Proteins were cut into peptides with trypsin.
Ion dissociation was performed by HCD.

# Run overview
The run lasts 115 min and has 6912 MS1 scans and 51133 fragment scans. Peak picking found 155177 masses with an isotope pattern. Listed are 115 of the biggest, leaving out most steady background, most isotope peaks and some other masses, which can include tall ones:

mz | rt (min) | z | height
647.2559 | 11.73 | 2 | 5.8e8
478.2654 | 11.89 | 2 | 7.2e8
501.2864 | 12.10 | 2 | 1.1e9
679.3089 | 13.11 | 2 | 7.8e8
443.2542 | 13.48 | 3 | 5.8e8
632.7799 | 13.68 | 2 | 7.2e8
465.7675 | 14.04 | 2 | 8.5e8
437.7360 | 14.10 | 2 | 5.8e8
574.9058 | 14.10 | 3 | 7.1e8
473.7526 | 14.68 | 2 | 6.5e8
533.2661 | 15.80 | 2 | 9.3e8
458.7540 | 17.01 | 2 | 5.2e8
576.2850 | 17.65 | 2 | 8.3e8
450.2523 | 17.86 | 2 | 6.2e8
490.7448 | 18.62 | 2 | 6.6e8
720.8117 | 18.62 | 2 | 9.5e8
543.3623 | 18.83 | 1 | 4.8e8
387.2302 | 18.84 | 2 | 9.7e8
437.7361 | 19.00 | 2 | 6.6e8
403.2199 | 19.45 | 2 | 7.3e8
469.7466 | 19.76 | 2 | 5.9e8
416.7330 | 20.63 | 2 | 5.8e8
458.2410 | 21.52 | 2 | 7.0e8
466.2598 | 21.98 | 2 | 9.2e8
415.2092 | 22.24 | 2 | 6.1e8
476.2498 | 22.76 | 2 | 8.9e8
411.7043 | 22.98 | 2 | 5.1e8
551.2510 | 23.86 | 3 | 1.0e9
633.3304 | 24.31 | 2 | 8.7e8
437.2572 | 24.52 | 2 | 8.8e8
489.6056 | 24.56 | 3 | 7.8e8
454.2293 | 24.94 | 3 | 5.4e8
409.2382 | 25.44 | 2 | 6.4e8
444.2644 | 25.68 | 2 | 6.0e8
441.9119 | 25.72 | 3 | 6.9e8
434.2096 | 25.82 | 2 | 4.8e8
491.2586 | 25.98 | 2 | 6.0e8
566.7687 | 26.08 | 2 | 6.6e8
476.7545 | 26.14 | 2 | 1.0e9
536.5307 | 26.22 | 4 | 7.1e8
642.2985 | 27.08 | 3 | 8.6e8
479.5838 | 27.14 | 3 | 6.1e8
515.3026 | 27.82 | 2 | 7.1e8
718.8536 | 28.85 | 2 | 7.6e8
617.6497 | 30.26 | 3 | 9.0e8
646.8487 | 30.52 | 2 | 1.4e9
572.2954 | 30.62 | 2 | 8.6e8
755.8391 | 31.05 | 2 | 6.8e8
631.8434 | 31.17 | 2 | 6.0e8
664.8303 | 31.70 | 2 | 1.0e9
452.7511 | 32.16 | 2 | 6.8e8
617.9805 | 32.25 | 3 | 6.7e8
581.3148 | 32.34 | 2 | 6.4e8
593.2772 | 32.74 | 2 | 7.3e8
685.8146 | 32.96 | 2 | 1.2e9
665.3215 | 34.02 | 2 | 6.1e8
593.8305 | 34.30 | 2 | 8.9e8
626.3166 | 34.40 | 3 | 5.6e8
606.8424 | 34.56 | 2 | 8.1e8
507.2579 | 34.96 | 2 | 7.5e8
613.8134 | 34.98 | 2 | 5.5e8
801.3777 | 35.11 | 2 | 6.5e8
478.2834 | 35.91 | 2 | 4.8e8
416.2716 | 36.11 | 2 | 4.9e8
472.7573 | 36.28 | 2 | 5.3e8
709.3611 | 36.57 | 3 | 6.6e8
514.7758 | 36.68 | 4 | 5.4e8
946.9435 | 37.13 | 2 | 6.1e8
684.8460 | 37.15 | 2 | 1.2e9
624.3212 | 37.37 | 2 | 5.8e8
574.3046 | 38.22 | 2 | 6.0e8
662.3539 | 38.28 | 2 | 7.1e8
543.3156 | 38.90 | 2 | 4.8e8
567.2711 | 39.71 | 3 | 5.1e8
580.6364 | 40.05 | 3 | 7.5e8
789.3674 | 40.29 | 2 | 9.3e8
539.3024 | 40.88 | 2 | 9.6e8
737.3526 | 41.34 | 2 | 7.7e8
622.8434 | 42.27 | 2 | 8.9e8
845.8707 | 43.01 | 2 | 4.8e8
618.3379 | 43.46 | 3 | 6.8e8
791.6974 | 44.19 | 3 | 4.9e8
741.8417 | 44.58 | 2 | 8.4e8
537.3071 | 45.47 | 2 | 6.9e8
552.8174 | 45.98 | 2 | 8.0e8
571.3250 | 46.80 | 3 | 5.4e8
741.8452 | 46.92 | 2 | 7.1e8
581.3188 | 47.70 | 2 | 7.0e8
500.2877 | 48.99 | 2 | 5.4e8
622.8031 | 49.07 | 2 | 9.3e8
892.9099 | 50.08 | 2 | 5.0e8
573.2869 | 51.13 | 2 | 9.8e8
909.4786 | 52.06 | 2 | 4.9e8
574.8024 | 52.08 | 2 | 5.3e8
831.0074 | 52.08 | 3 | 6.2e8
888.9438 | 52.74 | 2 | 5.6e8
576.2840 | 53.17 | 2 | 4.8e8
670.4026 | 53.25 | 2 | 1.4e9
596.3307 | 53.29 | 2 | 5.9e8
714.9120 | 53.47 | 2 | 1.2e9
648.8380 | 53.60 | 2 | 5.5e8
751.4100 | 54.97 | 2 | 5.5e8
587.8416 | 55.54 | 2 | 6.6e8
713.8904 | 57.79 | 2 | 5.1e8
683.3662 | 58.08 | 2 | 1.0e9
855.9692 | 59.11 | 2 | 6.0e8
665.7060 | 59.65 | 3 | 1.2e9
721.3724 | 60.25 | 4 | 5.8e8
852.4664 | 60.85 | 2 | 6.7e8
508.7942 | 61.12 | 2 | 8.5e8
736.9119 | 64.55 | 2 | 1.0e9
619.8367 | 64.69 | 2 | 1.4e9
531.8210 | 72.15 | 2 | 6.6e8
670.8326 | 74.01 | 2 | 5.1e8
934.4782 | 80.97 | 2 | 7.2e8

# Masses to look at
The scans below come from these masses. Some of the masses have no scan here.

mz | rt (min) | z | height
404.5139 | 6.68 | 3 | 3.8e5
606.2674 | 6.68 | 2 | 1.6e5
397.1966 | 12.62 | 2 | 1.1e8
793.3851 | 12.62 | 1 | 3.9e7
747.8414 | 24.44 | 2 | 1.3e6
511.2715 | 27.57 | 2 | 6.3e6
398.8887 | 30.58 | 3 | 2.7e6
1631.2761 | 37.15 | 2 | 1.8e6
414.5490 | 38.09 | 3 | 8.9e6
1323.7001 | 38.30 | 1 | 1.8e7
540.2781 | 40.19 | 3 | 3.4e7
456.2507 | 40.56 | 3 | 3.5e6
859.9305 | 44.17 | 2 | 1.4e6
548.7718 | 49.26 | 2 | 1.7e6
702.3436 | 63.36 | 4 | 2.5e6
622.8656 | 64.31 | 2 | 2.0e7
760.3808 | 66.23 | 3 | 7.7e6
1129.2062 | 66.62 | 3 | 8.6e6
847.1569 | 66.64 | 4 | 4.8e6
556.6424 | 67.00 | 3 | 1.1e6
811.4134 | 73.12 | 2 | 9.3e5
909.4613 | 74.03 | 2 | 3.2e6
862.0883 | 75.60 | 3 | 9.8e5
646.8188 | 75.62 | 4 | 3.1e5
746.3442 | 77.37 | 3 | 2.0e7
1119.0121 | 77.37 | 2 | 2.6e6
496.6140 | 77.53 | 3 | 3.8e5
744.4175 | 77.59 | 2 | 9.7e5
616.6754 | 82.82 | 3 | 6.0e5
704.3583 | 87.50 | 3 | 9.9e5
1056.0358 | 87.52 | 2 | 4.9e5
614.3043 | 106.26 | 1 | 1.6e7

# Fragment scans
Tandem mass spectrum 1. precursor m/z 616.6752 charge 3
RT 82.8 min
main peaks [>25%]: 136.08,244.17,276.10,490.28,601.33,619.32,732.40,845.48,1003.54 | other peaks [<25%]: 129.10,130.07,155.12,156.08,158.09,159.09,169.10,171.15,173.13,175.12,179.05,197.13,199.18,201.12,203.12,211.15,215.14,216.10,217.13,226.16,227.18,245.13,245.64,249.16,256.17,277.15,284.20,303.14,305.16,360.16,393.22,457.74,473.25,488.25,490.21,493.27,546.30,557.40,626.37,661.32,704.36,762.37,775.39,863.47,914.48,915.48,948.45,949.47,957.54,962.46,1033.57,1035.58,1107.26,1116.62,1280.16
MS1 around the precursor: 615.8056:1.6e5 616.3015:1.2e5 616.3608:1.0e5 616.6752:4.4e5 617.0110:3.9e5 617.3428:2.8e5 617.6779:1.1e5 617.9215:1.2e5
Peptide: KPFDLPFSALLEPAFR
Probability: 99%
Ion assignments: y1 (175.12) | y3 (393.22) | y4 (490.28) | y4^2 (245.64) | y5 (619.32) | y6 (732.40) | y7 (845.48) | b2 (226.16) | b4 (488.25) | b5 (601.33) | b9 (1003.54) | b10 (1116.62) | y1-NH3 (158.09) | y2-NH3 (305.16) | y4-NH3 (473.25) | b8-H2O (914.48) | b8-H2O^2 (457.74) | b9-H2O^2 (493.27) | int. PA (169.10) | int. LL-CO (199.18) | int. LP (211.15) | int. PF-CO (217.13) | int. LL (227.18) | int. PF (245.13) | int. PFD (360.16)

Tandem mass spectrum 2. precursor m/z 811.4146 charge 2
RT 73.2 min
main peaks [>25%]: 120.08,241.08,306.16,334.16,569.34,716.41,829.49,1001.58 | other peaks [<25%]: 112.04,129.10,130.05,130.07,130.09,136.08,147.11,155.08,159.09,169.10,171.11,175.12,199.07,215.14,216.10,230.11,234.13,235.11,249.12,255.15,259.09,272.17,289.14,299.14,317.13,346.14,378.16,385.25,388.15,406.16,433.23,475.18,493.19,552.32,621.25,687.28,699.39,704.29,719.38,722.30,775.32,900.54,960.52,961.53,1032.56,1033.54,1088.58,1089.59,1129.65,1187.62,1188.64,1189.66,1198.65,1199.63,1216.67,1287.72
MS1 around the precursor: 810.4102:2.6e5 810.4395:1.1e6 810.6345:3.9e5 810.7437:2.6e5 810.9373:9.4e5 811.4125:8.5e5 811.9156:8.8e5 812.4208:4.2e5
Peptide: [+42.0106]-SEFSQTALFPSLPR
Probability: 99%
Ion assignments: y1 (175.12) | y2 (272.17) | y3 (385.25) | y5 (569.34) | y6 (716.41) | y7 (829.49) | y8 (900.54) | y9 (1001.58) | y10 (1129.65) | y11 (1216.67) | b1 (130.05) | b2 (259.09) | b3 (406.16) | b4 (493.19) | b5 (621.25) | b6 (722.30) | y2-NH3 (255.15) | y5-NH3 (552.32) | y6-NH3 (699.39) | y11-H2O (1198.65) | y11-NH3 (1199.63) | b2-H2O (241.08) | b3-H2O (388.15) | b4-H2O (475.18) | b6-H2O (704.29) | b7-H2O (775.32) | a3 (378.16) | int. SQ (216.10) | int. QT (230.11) | int. FS (235.11) | Imm-F (120.08)
Probable co-eluting peptide: WFVVGAGAIGC[+57.0215]ELLK/2 at m/z 810.44, with y1 (147.11) | b2 (334.16) | b3 (433.23) | y6 (719.38) | y9 (960.52) | y11 (1088.58)

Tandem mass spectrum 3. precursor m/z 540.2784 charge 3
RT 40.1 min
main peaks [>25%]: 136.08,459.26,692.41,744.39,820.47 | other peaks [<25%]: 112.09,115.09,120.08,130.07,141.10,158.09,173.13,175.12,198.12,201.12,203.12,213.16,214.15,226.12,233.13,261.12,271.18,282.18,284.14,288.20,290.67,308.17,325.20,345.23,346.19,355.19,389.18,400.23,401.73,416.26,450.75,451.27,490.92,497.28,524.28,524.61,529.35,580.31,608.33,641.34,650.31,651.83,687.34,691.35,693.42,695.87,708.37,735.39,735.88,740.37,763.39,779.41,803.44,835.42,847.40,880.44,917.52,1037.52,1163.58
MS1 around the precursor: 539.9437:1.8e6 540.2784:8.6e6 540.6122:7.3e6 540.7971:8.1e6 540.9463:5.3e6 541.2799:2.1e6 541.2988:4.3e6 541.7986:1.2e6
Peptide: MPARPWTAQEYLR
Probability: 99%
Ion assignments: y1 (175.12) | y2 (288.20) | y3 (451.27) | y4 (580.31) | y5 (708.37) | y6 (779.41) | y9 (1163.58) | y11^2 (695.87) | y12^2 (744.39) | y1-NH3 (158.09) | y2-NH3 (271.18) | y10-NH3^2 (651.83) | y12-H2O^2 (735.39) | y12-NH3^2 (735.88) | int. PW (284.14) | int. PAR (325.20) | int. PARPW (608.33) | Imm-R-NH3 (112.09) | Imm-Y (136.08)
Probable co-eluting peptide: YPQYLAGIR/2 at m/z 540.80, with b2 (261.12) | y3 (345.23) | b3 (389.18) | y4 (416.26) | y5 (529.35) | y6 (692.41) | y7 (820.47) | y8 (917.52)

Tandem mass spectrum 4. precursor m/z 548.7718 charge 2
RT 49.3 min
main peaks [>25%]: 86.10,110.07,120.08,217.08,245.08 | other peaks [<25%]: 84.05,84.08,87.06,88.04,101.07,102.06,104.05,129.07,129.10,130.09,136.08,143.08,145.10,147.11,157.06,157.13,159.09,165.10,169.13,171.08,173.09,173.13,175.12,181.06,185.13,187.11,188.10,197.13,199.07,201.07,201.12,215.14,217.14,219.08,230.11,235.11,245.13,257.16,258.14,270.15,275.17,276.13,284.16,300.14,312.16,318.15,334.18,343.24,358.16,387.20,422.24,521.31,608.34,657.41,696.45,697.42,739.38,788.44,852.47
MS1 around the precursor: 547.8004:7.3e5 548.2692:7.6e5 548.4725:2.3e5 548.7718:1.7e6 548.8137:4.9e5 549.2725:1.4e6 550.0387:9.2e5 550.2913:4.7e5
Peptide: DEIMSVFQK
Probability: 99%
Ion assignments: y1 (147.11) | y2 (275.17) | y3 (422.24) | y4 (521.31) | y5 (608.34) | y6 (739.38) | y7 (852.47) | b2 (245.08) | b3 (358.16) | y1-H2O (129.10) | y1-NH3 (130.09) | y2-H2O (257.16) | y2-NH3 (258.14) | a1 (88.04) | a2 (217.08) | int. SV (187.11) | int. MS-H2O (201.07) | int. MS (219.08) | int. FQ (276.13) | int. MSV-H2O (300.14) | int. MSV (318.15) | int. SVF (334.18) | Imm-E-H2O (84.05) | Imm-K-NH3 (84.08) | Imm-L/I (86.10) | Imm-Q (101.07) | Imm-E (102.06) | Imm-M (104.05) | Imm-F (120.08)

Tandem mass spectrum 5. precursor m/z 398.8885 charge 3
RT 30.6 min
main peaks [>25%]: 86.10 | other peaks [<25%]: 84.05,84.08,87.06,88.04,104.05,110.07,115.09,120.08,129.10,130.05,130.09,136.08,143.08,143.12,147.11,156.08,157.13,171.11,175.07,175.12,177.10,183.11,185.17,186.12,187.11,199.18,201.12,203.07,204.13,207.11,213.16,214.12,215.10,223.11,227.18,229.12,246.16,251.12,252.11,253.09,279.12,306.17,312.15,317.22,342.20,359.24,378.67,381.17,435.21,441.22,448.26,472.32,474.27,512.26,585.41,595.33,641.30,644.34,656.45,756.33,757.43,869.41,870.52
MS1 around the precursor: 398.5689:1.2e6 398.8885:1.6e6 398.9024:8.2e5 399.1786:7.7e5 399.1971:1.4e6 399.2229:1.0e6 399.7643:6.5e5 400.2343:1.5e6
Peptide: VLILDEAHER
Probability: 90%
Next best: VIILDEAHER (prob. 10%)
Ion assignments (first sequence): y1 (175.12) | y3 (441.22) | y4 (512.26) | y5 (641.30) | y6 (756.33) | y6^2 (378.67) | y7 (869.41) | y7^2 (435.21) | b2 (213.16) | y5-H2O^2 (312.15) | a2 (185.17) | int. LI-CO (199.18) | int. LD-CO (201.12) | int. LI (227.18) | int. LD (229.12) | int. ILD (342.20) | Imm-E-H2O (84.05) | Imm-L/I (86.10) | Imm-D (88.04) | Imm-H (110.07)
Probable co-eluting peptide: AAALLLAR/2 at m/z 399.76, with b2 (143.08) | b3 (214.12) | y2 (246.16) | y3 (359.24) | y4 (472.32) | y5 (585.41) | y6 (656.45)

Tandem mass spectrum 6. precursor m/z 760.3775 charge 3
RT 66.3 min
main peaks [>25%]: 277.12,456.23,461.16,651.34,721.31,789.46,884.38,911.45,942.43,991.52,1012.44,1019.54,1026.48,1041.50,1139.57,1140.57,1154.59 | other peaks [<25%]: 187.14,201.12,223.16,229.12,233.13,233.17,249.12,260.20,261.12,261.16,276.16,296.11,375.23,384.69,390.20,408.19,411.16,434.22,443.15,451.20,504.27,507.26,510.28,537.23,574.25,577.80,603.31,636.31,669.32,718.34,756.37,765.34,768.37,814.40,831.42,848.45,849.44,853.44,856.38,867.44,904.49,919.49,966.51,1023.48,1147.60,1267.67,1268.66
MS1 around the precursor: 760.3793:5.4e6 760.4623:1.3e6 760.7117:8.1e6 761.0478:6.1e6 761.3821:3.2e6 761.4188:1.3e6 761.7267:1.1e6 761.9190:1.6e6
Peptide: C[+57.0215]YHIFYQIYSDFRPELK
Probability: 90%
Ion assignments: y2 (260.20) | y6 (789.46) | y7 (904.49) | y8 (991.52) | y9 (1154.59) | y9^2 (577.80) | y10 (1267.67) | y13^2 (853.44) | b3 (461.16) | b4 (574.25) | b5 (721.31) | b6 (884.38) | b7 (1012.44) | b3-H2O (443.15) | a2 (296.11) | a6 (856.38)
Probable co-eluting peptide: SSPLFHSADVVIDPYFEVEK/3 at m/z 760.38, with y2 (276.16) | y3 (375.23) | y4 (504.27) | y5 (651.34) | b7 (756.37) | y6 (814.40) | y7 (911.45) | b9 (942.43) | y8 (1026.48) | b10 (1041.50) | y9 (1139.57) | b11 (1140.57)

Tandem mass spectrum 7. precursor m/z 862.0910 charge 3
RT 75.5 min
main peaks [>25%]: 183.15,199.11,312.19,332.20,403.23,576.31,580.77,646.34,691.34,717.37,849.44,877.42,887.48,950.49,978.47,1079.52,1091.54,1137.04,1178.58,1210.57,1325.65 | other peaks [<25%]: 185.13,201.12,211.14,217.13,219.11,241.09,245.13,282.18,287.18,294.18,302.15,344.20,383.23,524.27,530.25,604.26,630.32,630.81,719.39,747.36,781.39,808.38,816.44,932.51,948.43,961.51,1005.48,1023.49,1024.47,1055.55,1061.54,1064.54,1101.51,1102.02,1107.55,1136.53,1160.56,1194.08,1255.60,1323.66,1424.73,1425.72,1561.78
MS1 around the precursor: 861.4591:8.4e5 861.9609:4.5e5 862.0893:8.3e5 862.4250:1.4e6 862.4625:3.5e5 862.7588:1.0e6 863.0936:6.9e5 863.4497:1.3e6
Peptide: TPIANYFSEHVFSLTWDSGASVR
Probability: 99%
Ion assignments: y6 (576.31) | y7 (691.34) | y8 (877.42) | y9 (978.47) | y10 (1091.54) | y11 (1178.58) | y12 (1325.65) | y13 (1424.73) | y14 (1561.78) | y14^2 (781.39) | y19^2 (1101.51) | y20^2 (1137.04) | b2 (199.11) | b3 (312.19) | b4 (383.23) | b9 (1023.49) | b10 (1160.56) | b10^2 (580.77) | b11^2 (630.32) | b13^2 (747.36) | y3-NH3 (344.20) | b3-H2O (294.18) | b9-H2O (1005.48) | int. PI-CO (183.15) | int. IA (185.13) | int. SL (201.12) | int. PI (211.14) | int. PIA (282.18) | y13 iso1 (1425.72)

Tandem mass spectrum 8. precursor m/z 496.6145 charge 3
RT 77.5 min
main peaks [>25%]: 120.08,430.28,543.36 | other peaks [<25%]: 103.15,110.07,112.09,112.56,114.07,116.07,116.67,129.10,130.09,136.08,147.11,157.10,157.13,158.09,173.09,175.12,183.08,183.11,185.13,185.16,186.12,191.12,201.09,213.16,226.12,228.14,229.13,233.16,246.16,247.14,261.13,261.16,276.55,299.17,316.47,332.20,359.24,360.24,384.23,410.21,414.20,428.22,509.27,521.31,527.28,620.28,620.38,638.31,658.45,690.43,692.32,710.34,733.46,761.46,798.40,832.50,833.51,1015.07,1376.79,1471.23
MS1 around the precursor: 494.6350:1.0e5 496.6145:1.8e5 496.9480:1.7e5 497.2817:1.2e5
Peptide: EALNVEAAFLAIAR
Probability: 99%
Ion assignments: y1 (175.12) | y2 (246.16) | y3 (359.24) | y4 (430.28) | y5 (543.36) | y6 (690.43) | y7 (761.46) | y8 (832.50) | b2 (201.09) | b4 (428.22) | b5 (527.28) | b8 (798.40) | y1-NH3 (158.09) | y2-NH3 (229.13) | b2-H2O (183.08) | b4-H2O (410.21) | b5-H2O (509.27) | b6-H2O (638.31) | b7-NH3 (710.34) | a2 (173.09) | int. AL-CO (157.13) | int. AL (185.13) | int. LN (228.14) | int. FL-CO (233.16) | int. FL (261.16) | int. ALN (299.17) | int. AFL (332.20) | int. NVEA (414.20) | Imm-R-NH3 (112.09) | Imm-F (120.08) | y8 iso1 (833.51)

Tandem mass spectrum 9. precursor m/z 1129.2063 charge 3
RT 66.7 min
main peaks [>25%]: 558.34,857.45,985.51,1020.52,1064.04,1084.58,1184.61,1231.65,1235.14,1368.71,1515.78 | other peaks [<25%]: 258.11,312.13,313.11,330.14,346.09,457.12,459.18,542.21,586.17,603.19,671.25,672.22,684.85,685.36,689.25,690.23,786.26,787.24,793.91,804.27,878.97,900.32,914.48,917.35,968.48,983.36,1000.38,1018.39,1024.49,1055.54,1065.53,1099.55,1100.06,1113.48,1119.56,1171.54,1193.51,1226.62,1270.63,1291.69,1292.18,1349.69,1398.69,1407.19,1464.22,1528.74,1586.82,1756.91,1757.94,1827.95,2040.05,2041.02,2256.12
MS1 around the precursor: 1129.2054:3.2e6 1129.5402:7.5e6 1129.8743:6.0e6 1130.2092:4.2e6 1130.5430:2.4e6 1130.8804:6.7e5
Peptide: NSQEDDDLTIGASPDAGLAFHFVQPSDANVVR
Probability: 99%
Ion assignments: y5 (558.34) | y8 (857.45) | y9 (985.51) | y10 (1084.58) | y11 (1231.65) | y12 (1368.71) | y12^2 (684.85) | y13 (1515.78) | y14 (1586.82) | y14^2 (793.91) | y16 (1756.91) | y16^2 (878.97) | y17 (1827.95) | y17^2 (914.48) | y19 (2040.05) | y19^2 (1020.52) | y20^2 (1064.04) | y21^2 (1099.55) | y23^2 (1184.61) | y24^2 (1235.14) | y28^2 (1464.22) | y29^2 (1528.74) | b3 (330.14) | b4 (459.18) | b7 (804.27) | b8 (917.35) | b9 (1018.39) | y9-NH3 (968.48) | y22-NH3^2 (1119.56) | y24-NH3^2 (1226.62) | b3-H2O (312.13) | b3-NH3 (313.11) | b6-NH3 (672.22) | b7-H2O (786.26) | b7-NH3 (787.24) | b8-NH3 (900.32) | b9-H2O (1000.38) | b10-H2O (1113.48) | int. QE (258.11) | int. DDD (346.09) | y12^2 iso1 (685.36) | y21^2 iso1 (1100.06)

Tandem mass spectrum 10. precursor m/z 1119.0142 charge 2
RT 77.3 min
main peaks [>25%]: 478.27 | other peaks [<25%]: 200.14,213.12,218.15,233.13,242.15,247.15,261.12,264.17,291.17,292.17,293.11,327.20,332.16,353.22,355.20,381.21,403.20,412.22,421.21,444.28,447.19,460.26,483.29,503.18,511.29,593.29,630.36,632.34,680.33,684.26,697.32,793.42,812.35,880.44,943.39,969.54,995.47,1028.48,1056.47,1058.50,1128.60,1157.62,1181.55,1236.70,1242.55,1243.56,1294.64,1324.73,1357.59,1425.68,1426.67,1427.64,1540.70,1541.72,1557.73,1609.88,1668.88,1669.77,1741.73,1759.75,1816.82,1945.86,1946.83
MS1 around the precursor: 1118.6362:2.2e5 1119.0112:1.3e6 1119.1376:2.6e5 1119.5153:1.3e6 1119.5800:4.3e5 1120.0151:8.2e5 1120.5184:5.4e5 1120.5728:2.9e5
Peptide: KYEFEDMLWDSLSDPYAK
Probability: 99%
Ion assignments: y2 (218.15) | y3 (381.21) | y4 (478.27) | y5 (593.29) | y6 (680.33) | y7 (793.42) | y8 (880.44) | y9 (995.47) | y10 (1181.55) | y11 (1294.64) | y12 (1425.68) | y13 (1540.70) | y14 (1669.77) | y15 (1816.82) | y16 (1945.86) | b2 (292.17) | b3 (421.21) | b5 (697.32) | b6 (812.35) | b7 (943.39) | b8 (1056.47) | b9 (1242.55) | b10 (1357.59) | b14 (1759.75) | y2-H2O (200.14) | y4-H2O (460.26) | b3-H2O (403.20) | b14-H2O (1741.73) | a2 (264.17) | a8 (1028.48) | int. PY-CO (233.13) | int. PY (261.12) | int. YE (293.11) | int. PYA (332.16) | int. DPYA (447.19) | y12 iso1 (1426.67)

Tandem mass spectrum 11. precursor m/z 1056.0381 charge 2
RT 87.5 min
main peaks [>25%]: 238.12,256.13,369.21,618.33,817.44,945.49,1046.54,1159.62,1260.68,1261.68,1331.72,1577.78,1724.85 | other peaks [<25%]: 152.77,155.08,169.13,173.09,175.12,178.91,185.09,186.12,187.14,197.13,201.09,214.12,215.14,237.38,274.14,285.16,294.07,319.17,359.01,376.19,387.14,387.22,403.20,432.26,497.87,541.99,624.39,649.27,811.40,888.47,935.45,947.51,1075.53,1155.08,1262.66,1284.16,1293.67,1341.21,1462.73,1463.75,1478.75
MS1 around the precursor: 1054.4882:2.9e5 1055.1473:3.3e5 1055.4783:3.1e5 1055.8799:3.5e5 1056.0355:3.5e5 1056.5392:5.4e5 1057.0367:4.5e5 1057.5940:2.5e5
Peptide: ATTIFDMATLTGAQAWLSGR
Probability: 99%
Ion assignments: y1 (175.12) | y3 (319.17) | y4 (432.26) | y5 (618.33) | y7 (817.44) | y8 (888.47) | y9 (945.49) | y10 (1046.54) | y11 (1159.62) | y12 (1260.68) | y13 (1331.72) | y14 (1462.73) | y15 (1577.78) | y16 (1724.85) | b2 (173.09) | b3 (274.14) | b4 (387.22) | b2-H2O (155.08) | b3-H2O (256.13) | b4-H2O (369.21) | int. TI-CO (187.14) | int. TI-H2O (197.13) | int. TI (215.14) | int. IFD (376.19) | y12 iso1 (1261.68)

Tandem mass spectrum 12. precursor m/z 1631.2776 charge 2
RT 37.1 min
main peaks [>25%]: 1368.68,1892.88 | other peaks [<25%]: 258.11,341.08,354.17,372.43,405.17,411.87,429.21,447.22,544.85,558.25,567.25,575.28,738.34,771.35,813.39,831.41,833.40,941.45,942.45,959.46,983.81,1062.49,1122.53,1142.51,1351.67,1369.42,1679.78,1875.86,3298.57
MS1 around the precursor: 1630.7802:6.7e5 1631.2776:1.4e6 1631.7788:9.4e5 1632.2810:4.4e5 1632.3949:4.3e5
Peptide: MAQAAGPAGGGEPRTEAVGGEGPREPGAAGGAAGGSR
Probability: 35%
Ion assignments: y7 (575.28) | y11 (831.41) | y7-NH3 (558.25) | y11-H2O (813.39) | y22-NH3 (1892.88)

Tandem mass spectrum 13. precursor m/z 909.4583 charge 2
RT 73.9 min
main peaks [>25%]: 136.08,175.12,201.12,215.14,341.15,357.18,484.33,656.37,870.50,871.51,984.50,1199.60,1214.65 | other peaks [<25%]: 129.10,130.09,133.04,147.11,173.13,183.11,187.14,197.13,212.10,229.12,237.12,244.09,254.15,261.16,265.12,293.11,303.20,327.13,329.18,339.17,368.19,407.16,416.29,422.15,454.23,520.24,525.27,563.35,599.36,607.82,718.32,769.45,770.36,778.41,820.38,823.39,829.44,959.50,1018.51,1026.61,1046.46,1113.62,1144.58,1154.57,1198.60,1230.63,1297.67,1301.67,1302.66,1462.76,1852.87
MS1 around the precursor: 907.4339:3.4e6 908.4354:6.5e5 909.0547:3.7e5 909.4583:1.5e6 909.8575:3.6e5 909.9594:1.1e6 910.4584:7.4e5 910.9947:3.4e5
Peptide: IDQYVDVYEEFIGVK with an M+1 precursor
Probability: 99%
Ion assignments: y1 (147.11) | y3 (303.20) | y4 (416.29) | y5 (563.35) | y8 (984.50) | y10 (1198.60) | y11 (1297.67) | b2 (229.12) | b3 (357.18) | b4 (520.24) | y1-H2O (129.10) | y1-NH3 (130.09) | b3-H2O (339.17) | a2 (201.12) | a3 (329.18) | int. DQY (407.16) | int. YEE (422.15) | Imm-Y (136.08) | y10 iso1 (1199.60)

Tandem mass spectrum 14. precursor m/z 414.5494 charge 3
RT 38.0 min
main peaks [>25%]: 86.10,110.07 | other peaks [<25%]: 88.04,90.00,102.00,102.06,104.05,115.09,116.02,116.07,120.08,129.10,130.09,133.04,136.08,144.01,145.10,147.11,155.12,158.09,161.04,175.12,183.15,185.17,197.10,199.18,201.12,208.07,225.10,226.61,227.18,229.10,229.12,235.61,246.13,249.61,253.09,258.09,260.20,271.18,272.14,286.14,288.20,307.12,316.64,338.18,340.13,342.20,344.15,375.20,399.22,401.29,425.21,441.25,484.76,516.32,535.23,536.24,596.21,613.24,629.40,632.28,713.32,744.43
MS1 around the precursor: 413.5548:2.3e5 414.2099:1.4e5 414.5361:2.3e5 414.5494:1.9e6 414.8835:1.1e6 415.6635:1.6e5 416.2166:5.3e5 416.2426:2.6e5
Peptide: C[+57.0215]LSHDIDILR
Probability: 99%
Ion assignments: y1 (175.12) | y2 (288.20) | y3 (401.29) | y4 (516.32) | y5 (629.40) | y6 (744.43) | y7^2 (441.25) | y8^2 (484.76) | b4^2 (249.61) | b5 (613.24) | b5^2 (307.12) | y1-NH3 (158.09) | y2-NH3 (271.18) | a1 (133.04) | a2 (246.13) | int. SH-CO (197.10) | int. IL-CO (199.18) | int. LS (201.12) | int. SH (225.10) | int. IL (227.18) | int. DI (229.12) | int. HD (253.09) | int. LSH (338.18) | int. SHD (340.13) | int. IDI (342.20) | int. DID (344.15) | Imm-L/I (86.10) | Imm-D (88.04) | Imm-H (110.07)

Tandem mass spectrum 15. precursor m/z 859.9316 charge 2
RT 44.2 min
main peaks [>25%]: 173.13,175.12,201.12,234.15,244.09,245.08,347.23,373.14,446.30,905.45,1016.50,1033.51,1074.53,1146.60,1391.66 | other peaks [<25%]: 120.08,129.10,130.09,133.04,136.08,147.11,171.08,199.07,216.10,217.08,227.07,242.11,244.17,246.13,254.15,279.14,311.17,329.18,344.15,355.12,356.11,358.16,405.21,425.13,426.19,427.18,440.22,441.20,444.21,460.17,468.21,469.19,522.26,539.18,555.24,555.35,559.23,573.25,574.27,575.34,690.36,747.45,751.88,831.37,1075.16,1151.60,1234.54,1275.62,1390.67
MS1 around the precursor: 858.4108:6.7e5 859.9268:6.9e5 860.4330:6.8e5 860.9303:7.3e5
Peptide: SLQDEIQSQDEVISK
Probability: 99%
Ion assignments: y1 (147.11) | y2 (234.15) | y3 (347.23) | y4 (446.30) | y5 (575.34) | y6 (690.36) | y8 (905.45) | y9 (1033.51) | y10 (1146.60) | y11 (1275.62) | y12 (1390.67) | b2 (201.12) | b3 (329.18) | b4 (444.21) | b5 (573.25) | y1-H2O (129.10) | y1-NH3 (130.09) | y9-NH3 (1016.50) | b3-H2O (311.17) | b4-H2O (426.19) | b4-NH3 (427.18) | b5-H2O (555.24) | a2 (173.13) | int. QS (216.10) | int. DE-CO (217.08) | int. DE-H2O (227.07) | int. QD (244.09) | int. DE (245.08) | int. DEV (344.15) | int. QDE-H2O (355.12) | int. DEI (358.16) | int. QDE (373.14) | int. SQDE (460.17)

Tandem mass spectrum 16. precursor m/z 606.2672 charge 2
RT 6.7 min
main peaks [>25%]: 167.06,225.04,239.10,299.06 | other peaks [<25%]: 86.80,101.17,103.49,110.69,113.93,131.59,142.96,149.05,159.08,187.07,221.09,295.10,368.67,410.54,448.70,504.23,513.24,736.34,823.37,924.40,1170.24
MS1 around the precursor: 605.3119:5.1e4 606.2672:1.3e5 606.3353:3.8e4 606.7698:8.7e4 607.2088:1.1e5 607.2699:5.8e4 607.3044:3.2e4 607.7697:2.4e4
Peptide: GETTSHSSYSR
Probability: 90%
Ion assignments: y6 (736.34) | y6^2 (368.67) | y7 (823.37) | y8 (924.40) | y9^2 (513.24) | b2 (187.07) | y9-H2O^2 (504.23) | a2 (159.08)

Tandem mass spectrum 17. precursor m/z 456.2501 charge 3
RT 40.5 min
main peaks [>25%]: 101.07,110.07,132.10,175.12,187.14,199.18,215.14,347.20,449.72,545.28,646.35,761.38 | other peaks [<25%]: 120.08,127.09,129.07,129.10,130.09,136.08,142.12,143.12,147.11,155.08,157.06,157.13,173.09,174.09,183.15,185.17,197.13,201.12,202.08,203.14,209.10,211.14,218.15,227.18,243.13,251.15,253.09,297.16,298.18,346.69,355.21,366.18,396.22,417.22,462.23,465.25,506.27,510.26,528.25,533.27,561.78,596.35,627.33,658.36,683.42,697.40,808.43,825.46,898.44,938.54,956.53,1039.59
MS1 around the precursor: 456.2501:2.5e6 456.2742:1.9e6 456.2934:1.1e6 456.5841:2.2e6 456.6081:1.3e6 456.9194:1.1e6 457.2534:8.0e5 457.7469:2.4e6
Peptide: ILEIHDLADTAR
Probability: 99%
Ion assignments: y1 (175.12) | y3 (347.20) | y4 (462.23) | y5 (533.27) | y6 (646.35) | y7 (761.38) | y8 (898.44) | y8^2 (449.72) | y9^2 (506.27) | y11^2 (627.33) | b2 (227.18) | y10-H2O^2 (561.78) | a2 (199.18) | int. IHD (366.18) | Imm-H (110.07)
Probable co-eluting peptide: ITLTLQTLQHAK/3 at m/z 456.27, with y1 (147.11) | b2 (215.14) | y2 (218.15) | y3 (355.21) | y5 (596.35) | y6 (697.40) | y7 (825.46) | y8 (938.54) | y9 (1039.59)

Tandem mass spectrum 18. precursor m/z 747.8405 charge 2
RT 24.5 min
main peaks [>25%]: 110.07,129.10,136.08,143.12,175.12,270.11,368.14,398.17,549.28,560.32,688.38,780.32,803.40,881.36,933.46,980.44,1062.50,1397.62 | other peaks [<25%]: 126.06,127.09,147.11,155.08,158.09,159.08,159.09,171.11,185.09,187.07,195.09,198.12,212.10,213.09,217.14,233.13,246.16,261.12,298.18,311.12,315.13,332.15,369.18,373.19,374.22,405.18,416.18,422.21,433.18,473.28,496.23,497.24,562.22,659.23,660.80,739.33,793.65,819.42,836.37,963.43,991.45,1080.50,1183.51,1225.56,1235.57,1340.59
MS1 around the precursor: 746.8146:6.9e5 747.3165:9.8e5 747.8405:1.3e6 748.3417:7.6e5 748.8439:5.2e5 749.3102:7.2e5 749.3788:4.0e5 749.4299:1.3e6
Peptide: DAQTVVTGGEDGSMK
Probability: 98%
Ion assignments: y1 (147.11) | y4 (422.21) | y8 (780.32) | y9 (881.36) | y10 (980.44) | b2 (187.07) | b3 (315.13) | b4 (416.18) | y1-H2O (129.10) | y2-NH3 (261.12) | y4-NH3 (405.18) | b4-H2O (398.17) | b5-H2O (497.24) | a2 (159.08) | precursor-NH3^2 (739.33)
Probable co-eluting peptide: PGDYENMQSVQAR/2 at m/z 747.84, with b2 (155.08) | y1 (175.12) | y2 (246.16) | b3 (270.11) | y3 (374.22) | b4 (433.18) | y4 (473.28) | y5 (560.32) | b5 (562.22) | y6 (688.38) | y7 (819.42) | y8 (933.46) | y9 (1062.50) | y10 (1225.56) | y11 (1340.59) | y12 (1397.62)

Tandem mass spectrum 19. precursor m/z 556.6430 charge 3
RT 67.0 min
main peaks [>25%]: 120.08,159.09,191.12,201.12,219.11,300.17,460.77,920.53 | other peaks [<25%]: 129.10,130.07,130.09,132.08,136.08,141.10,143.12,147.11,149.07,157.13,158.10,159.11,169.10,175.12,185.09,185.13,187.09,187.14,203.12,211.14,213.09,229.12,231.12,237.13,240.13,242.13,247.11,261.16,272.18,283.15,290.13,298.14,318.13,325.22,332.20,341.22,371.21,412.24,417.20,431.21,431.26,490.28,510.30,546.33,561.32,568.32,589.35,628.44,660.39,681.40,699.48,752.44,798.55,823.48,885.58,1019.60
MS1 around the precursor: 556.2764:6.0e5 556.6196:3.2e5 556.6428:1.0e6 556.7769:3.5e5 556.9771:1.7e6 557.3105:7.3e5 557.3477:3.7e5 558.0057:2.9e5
Peptide: FALWMVPAAIHVANK
Probability: 99%
Ion assignments: y1 (147.11) | y2 (261.16) | y4 (431.26) | y5 (568.32) | y6 (681.40) | y7 (752.44) | y8 (823.48) | y8^2 (412.24) | y9 (920.53) | y9^2 (460.77) | y10 (1019.60) | y10^2 (510.30) | b2 (219.11) | b3 (332.20) | y1-H2O (129.10) | y1-NH3 (130.09) | a2 (191.12) | int. PA-CO (141.10) | int. AL-CO (157.13) | int. PA (169.10) | int. AL (185.13) | int. MV-CO (203.12) | int. MV (231.12) | int. HV (237.13) | int. PAA (240.13) | int. LW-CO (272.18) | int. WM-CO (290.13) | int. LW (300.17) | int. WM (318.13) | int. ALW (371.21) | int. WMV (417.20) | int. LWM (431.21) | int. PAAIH (490.28) | int. PAAIHV (589.35) | Imm-F (120.08) | Imm-W (159.09)

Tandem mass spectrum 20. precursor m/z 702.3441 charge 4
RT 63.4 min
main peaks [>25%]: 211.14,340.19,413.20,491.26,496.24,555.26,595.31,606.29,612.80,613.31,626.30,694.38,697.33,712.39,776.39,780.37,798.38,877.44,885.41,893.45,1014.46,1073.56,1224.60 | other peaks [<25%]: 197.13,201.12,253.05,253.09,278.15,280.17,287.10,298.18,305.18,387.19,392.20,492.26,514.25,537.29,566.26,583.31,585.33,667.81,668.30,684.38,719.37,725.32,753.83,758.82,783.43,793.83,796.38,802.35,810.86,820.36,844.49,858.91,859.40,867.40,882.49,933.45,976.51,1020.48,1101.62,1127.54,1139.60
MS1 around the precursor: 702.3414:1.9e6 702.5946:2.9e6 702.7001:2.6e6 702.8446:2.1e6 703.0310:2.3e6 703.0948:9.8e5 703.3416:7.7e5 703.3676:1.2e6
Peptide: NGDWQSIHTLSEHDLPVTGLDWGTK
Probability: 90%
Ion assignments: y3 (305.18) | y4 (491.26) | y5 (606.29) | y6 (719.37) | y7 (776.39) | y8 (877.44) | y9 (976.51) | y10 (1073.56) | y10^2 (537.29) | b3 (287.10) | b14^2 (810.86) | b15^2 (867.40) | b14-NH3^2 (802.35) | int. PVT-H2O (280.17) | int. PVT (298.18) | int. TGLD (387.19)
Probable co-eluting peptide: AVPSLDTVVPLESTAAYNMK/3 at m/z 702.70, with y2 (278.15) | y3 (392.20) | y4 (555.26) | b6 (583.31) | y5 (626.30) | y6 (697.33) | y7 (798.38) | b9 (882.49) | y8 (885.41) | y9 (1014.46) | y10 (1127.54) | y11 (1224.60)

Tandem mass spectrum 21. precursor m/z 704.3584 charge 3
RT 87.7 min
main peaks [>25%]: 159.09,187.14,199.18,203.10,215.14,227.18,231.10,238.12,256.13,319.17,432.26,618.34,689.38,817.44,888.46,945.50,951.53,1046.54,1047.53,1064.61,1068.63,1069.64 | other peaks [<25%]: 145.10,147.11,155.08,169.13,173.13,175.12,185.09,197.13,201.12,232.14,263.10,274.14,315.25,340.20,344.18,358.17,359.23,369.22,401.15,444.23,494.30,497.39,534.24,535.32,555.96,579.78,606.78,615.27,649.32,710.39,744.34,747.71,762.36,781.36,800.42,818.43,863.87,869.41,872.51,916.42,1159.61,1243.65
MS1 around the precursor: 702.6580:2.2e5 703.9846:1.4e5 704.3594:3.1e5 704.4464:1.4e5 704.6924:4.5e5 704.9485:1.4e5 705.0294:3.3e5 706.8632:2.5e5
The same neutral mass as scan 11, in a different charge state and at about the same time. The peaks in common include scan 11's y1, y3, y4, y5, y7, y8, y9 and y10.
Peptide: ATTIFDMATLTGAQAWLSGR
Probability: 99%
Ion assignments: y1 (175.12) | y2 (232.14) | y3 (319.17) | y4 (432.26) | y5 (618.34) | y6 (689.38) | y7 (817.44) | y8 (888.46) | y9 (945.50) | y10 (1046.54) | b3 (274.14) | b6 (649.32) | y12-NH3 (1243.65) | b2-H2O (155.08) | b3-H2O (256.13) | b4-H2O (369.22) | b7-H2O (762.36) | b10-H2O (1047.53) | a2 (145.10) | int. LS-CO (173.13) | int. TT-H2O (185.09) | int. TI-CO (187.14) | int. TI-H2O (197.13) | int. LS (201.12) | int. TT (203.10) | int. TI (215.14) | int. FD (263.10) | int. TGAQ (358.17) | int. WLSG (444.23) | Imm-W (159.09)

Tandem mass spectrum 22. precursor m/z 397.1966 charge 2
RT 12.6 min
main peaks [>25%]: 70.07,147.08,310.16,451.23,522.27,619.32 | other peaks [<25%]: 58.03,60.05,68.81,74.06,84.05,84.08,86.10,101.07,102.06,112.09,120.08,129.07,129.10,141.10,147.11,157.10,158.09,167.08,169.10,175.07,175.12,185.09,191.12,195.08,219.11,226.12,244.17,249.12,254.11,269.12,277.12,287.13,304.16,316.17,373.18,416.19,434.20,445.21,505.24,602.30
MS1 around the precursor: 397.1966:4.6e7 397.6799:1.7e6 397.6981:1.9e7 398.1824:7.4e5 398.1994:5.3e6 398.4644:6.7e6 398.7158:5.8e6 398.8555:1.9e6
Peptide: SSPAFER
Probability: 99%
Ion assignments: y1 (175.12) | y2 (304.16) | y3 (451.23) | y4 (522.27) | y5 (619.32) | y5^2 (310.16) | b2 (175.07) | y1-NH3 (158.09) | y2-NH3 (287.13) | y3-NH3 (434.20) | y4-NH3 (505.24) | y5-NH3 (602.30) | b3-H2O (254.11) | a1 (60.05) | a2 (147.08) | int. PA-CO (141.10) | int. SP-CO (157.10) | int. SP-H2O (167.08) | int. PA (169.10) | int. SP (185.09) | int. AF-CO (191.12) | int. AF (219.11) | int. FE-CO (249.12) | int. FE (277.12) | int. PAF (316.17) | int. PAFE (445.21) | Imm-P (70.07) | Imm-E-H2O (84.05) | Imm-E (102.06) | Imm-R-NH3 (112.09) | Imm-F (120.08)

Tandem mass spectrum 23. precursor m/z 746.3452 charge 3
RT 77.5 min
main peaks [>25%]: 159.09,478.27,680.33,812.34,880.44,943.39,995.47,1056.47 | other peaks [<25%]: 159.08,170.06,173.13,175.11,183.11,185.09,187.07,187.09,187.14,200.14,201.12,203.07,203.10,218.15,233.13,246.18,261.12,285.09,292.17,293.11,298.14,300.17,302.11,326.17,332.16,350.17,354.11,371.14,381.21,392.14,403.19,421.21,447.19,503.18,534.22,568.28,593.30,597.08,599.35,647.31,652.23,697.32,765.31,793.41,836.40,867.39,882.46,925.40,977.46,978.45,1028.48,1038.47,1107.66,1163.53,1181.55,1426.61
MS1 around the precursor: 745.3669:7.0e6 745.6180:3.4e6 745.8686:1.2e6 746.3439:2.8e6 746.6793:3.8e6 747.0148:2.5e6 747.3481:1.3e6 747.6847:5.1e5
The same neutral mass as scan 10, at another charge and at about the same time. Recurring here: that scan's y3, y4, y5, y6, y7, y8, y9 and y10.
Peptide: KYEFEDMLWDSLSDPYAK
Probability: 99%
Ion assignments: y2 (218.15) | y3 (381.21) | y4 (478.27) | y5 (593.30) | y6 (680.33) | y7 (793.41) | y8 (880.44) | y9 (995.47) | y10 (1181.55) | b2 (292.17) | b3 (421.21) | b4 (568.28) | b5 (697.32) | b6 (812.34) | b7 (943.39) | b8 (1056.47) | y2-H2O (200.14) | y2-NH3 (201.12) | y9-H2O (977.46) | y9-NH3 (978.45) | y10-H2O (1163.53) | b8-H2O (1038.47) | b11-H2O (1426.61) | a8 (1028.48) | int. DS (203.07) | int. PY-CO (233.13) | int. PY (261.12) | int. YE (293.11) | int. WD (302.11) | int. PYA (332.16) | int. FED (392.14) | int. DPYA (447.19) | Imm-W (159.09)

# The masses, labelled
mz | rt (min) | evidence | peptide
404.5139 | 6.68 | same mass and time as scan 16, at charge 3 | GETTSHSSYSR
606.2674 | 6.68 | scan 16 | GETTSHSSYSR
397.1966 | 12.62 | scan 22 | SSPAFER
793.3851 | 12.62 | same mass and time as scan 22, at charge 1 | SSPAFER
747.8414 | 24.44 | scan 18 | DAQTVVTGGEDGSMK
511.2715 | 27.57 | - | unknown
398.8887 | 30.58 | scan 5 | VLILDEAHER
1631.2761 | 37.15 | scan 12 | MAQAAGPAGGGEPRTEAVGGEGPREPGAAGGAAGGSR (only a guess)
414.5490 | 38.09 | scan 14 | C[+57.0215]LSHDIDILR
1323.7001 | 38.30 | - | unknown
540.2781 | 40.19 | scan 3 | MPARPWTAQEYLR
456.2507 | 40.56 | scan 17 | ILEIHDLADTAR
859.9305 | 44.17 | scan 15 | SLQDEIQSQDEVISK
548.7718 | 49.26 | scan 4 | DEIMSVFQK
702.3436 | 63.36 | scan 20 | NGDWQSIHTLSEHDLPVTGLDWGTK
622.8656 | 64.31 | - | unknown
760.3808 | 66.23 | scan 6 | C[+57.0215]YHIFYQIYSDFRPELK
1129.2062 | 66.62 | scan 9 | NSQEDDDLTIGASPDAGLAFHFVQPSDANVVR
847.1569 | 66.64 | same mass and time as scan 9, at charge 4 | NSQEDDDLTIGASPDAGLAFHFVQPSDANVVR
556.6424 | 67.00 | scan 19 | FALWMVPAAIHVANK
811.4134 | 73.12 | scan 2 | [+42.0106]-SEFSQTALFPSLPR
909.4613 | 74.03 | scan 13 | IDQYVDVYEEFIGVK with an M+1 precursor
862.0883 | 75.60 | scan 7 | TPIANYFSEHVFSLTWDSGASVR
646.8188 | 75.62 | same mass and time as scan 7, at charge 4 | TPIANYFSEHVFSLTWDSGASVR
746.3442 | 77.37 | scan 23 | KYEFEDMLWDSLSDPYAK
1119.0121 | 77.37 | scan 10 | KYEFEDMLWDSLSDPYAK
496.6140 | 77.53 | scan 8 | EALNVEAAFLAIAR
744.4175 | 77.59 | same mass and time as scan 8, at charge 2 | EALNVEAAFLAIAR
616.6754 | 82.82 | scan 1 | KPFDLPFSALLEPAFR
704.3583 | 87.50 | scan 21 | ATTIFDMATLTGAQAWLSGR
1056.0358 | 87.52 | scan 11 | ATTIFDMATLTGAQAWLSGR
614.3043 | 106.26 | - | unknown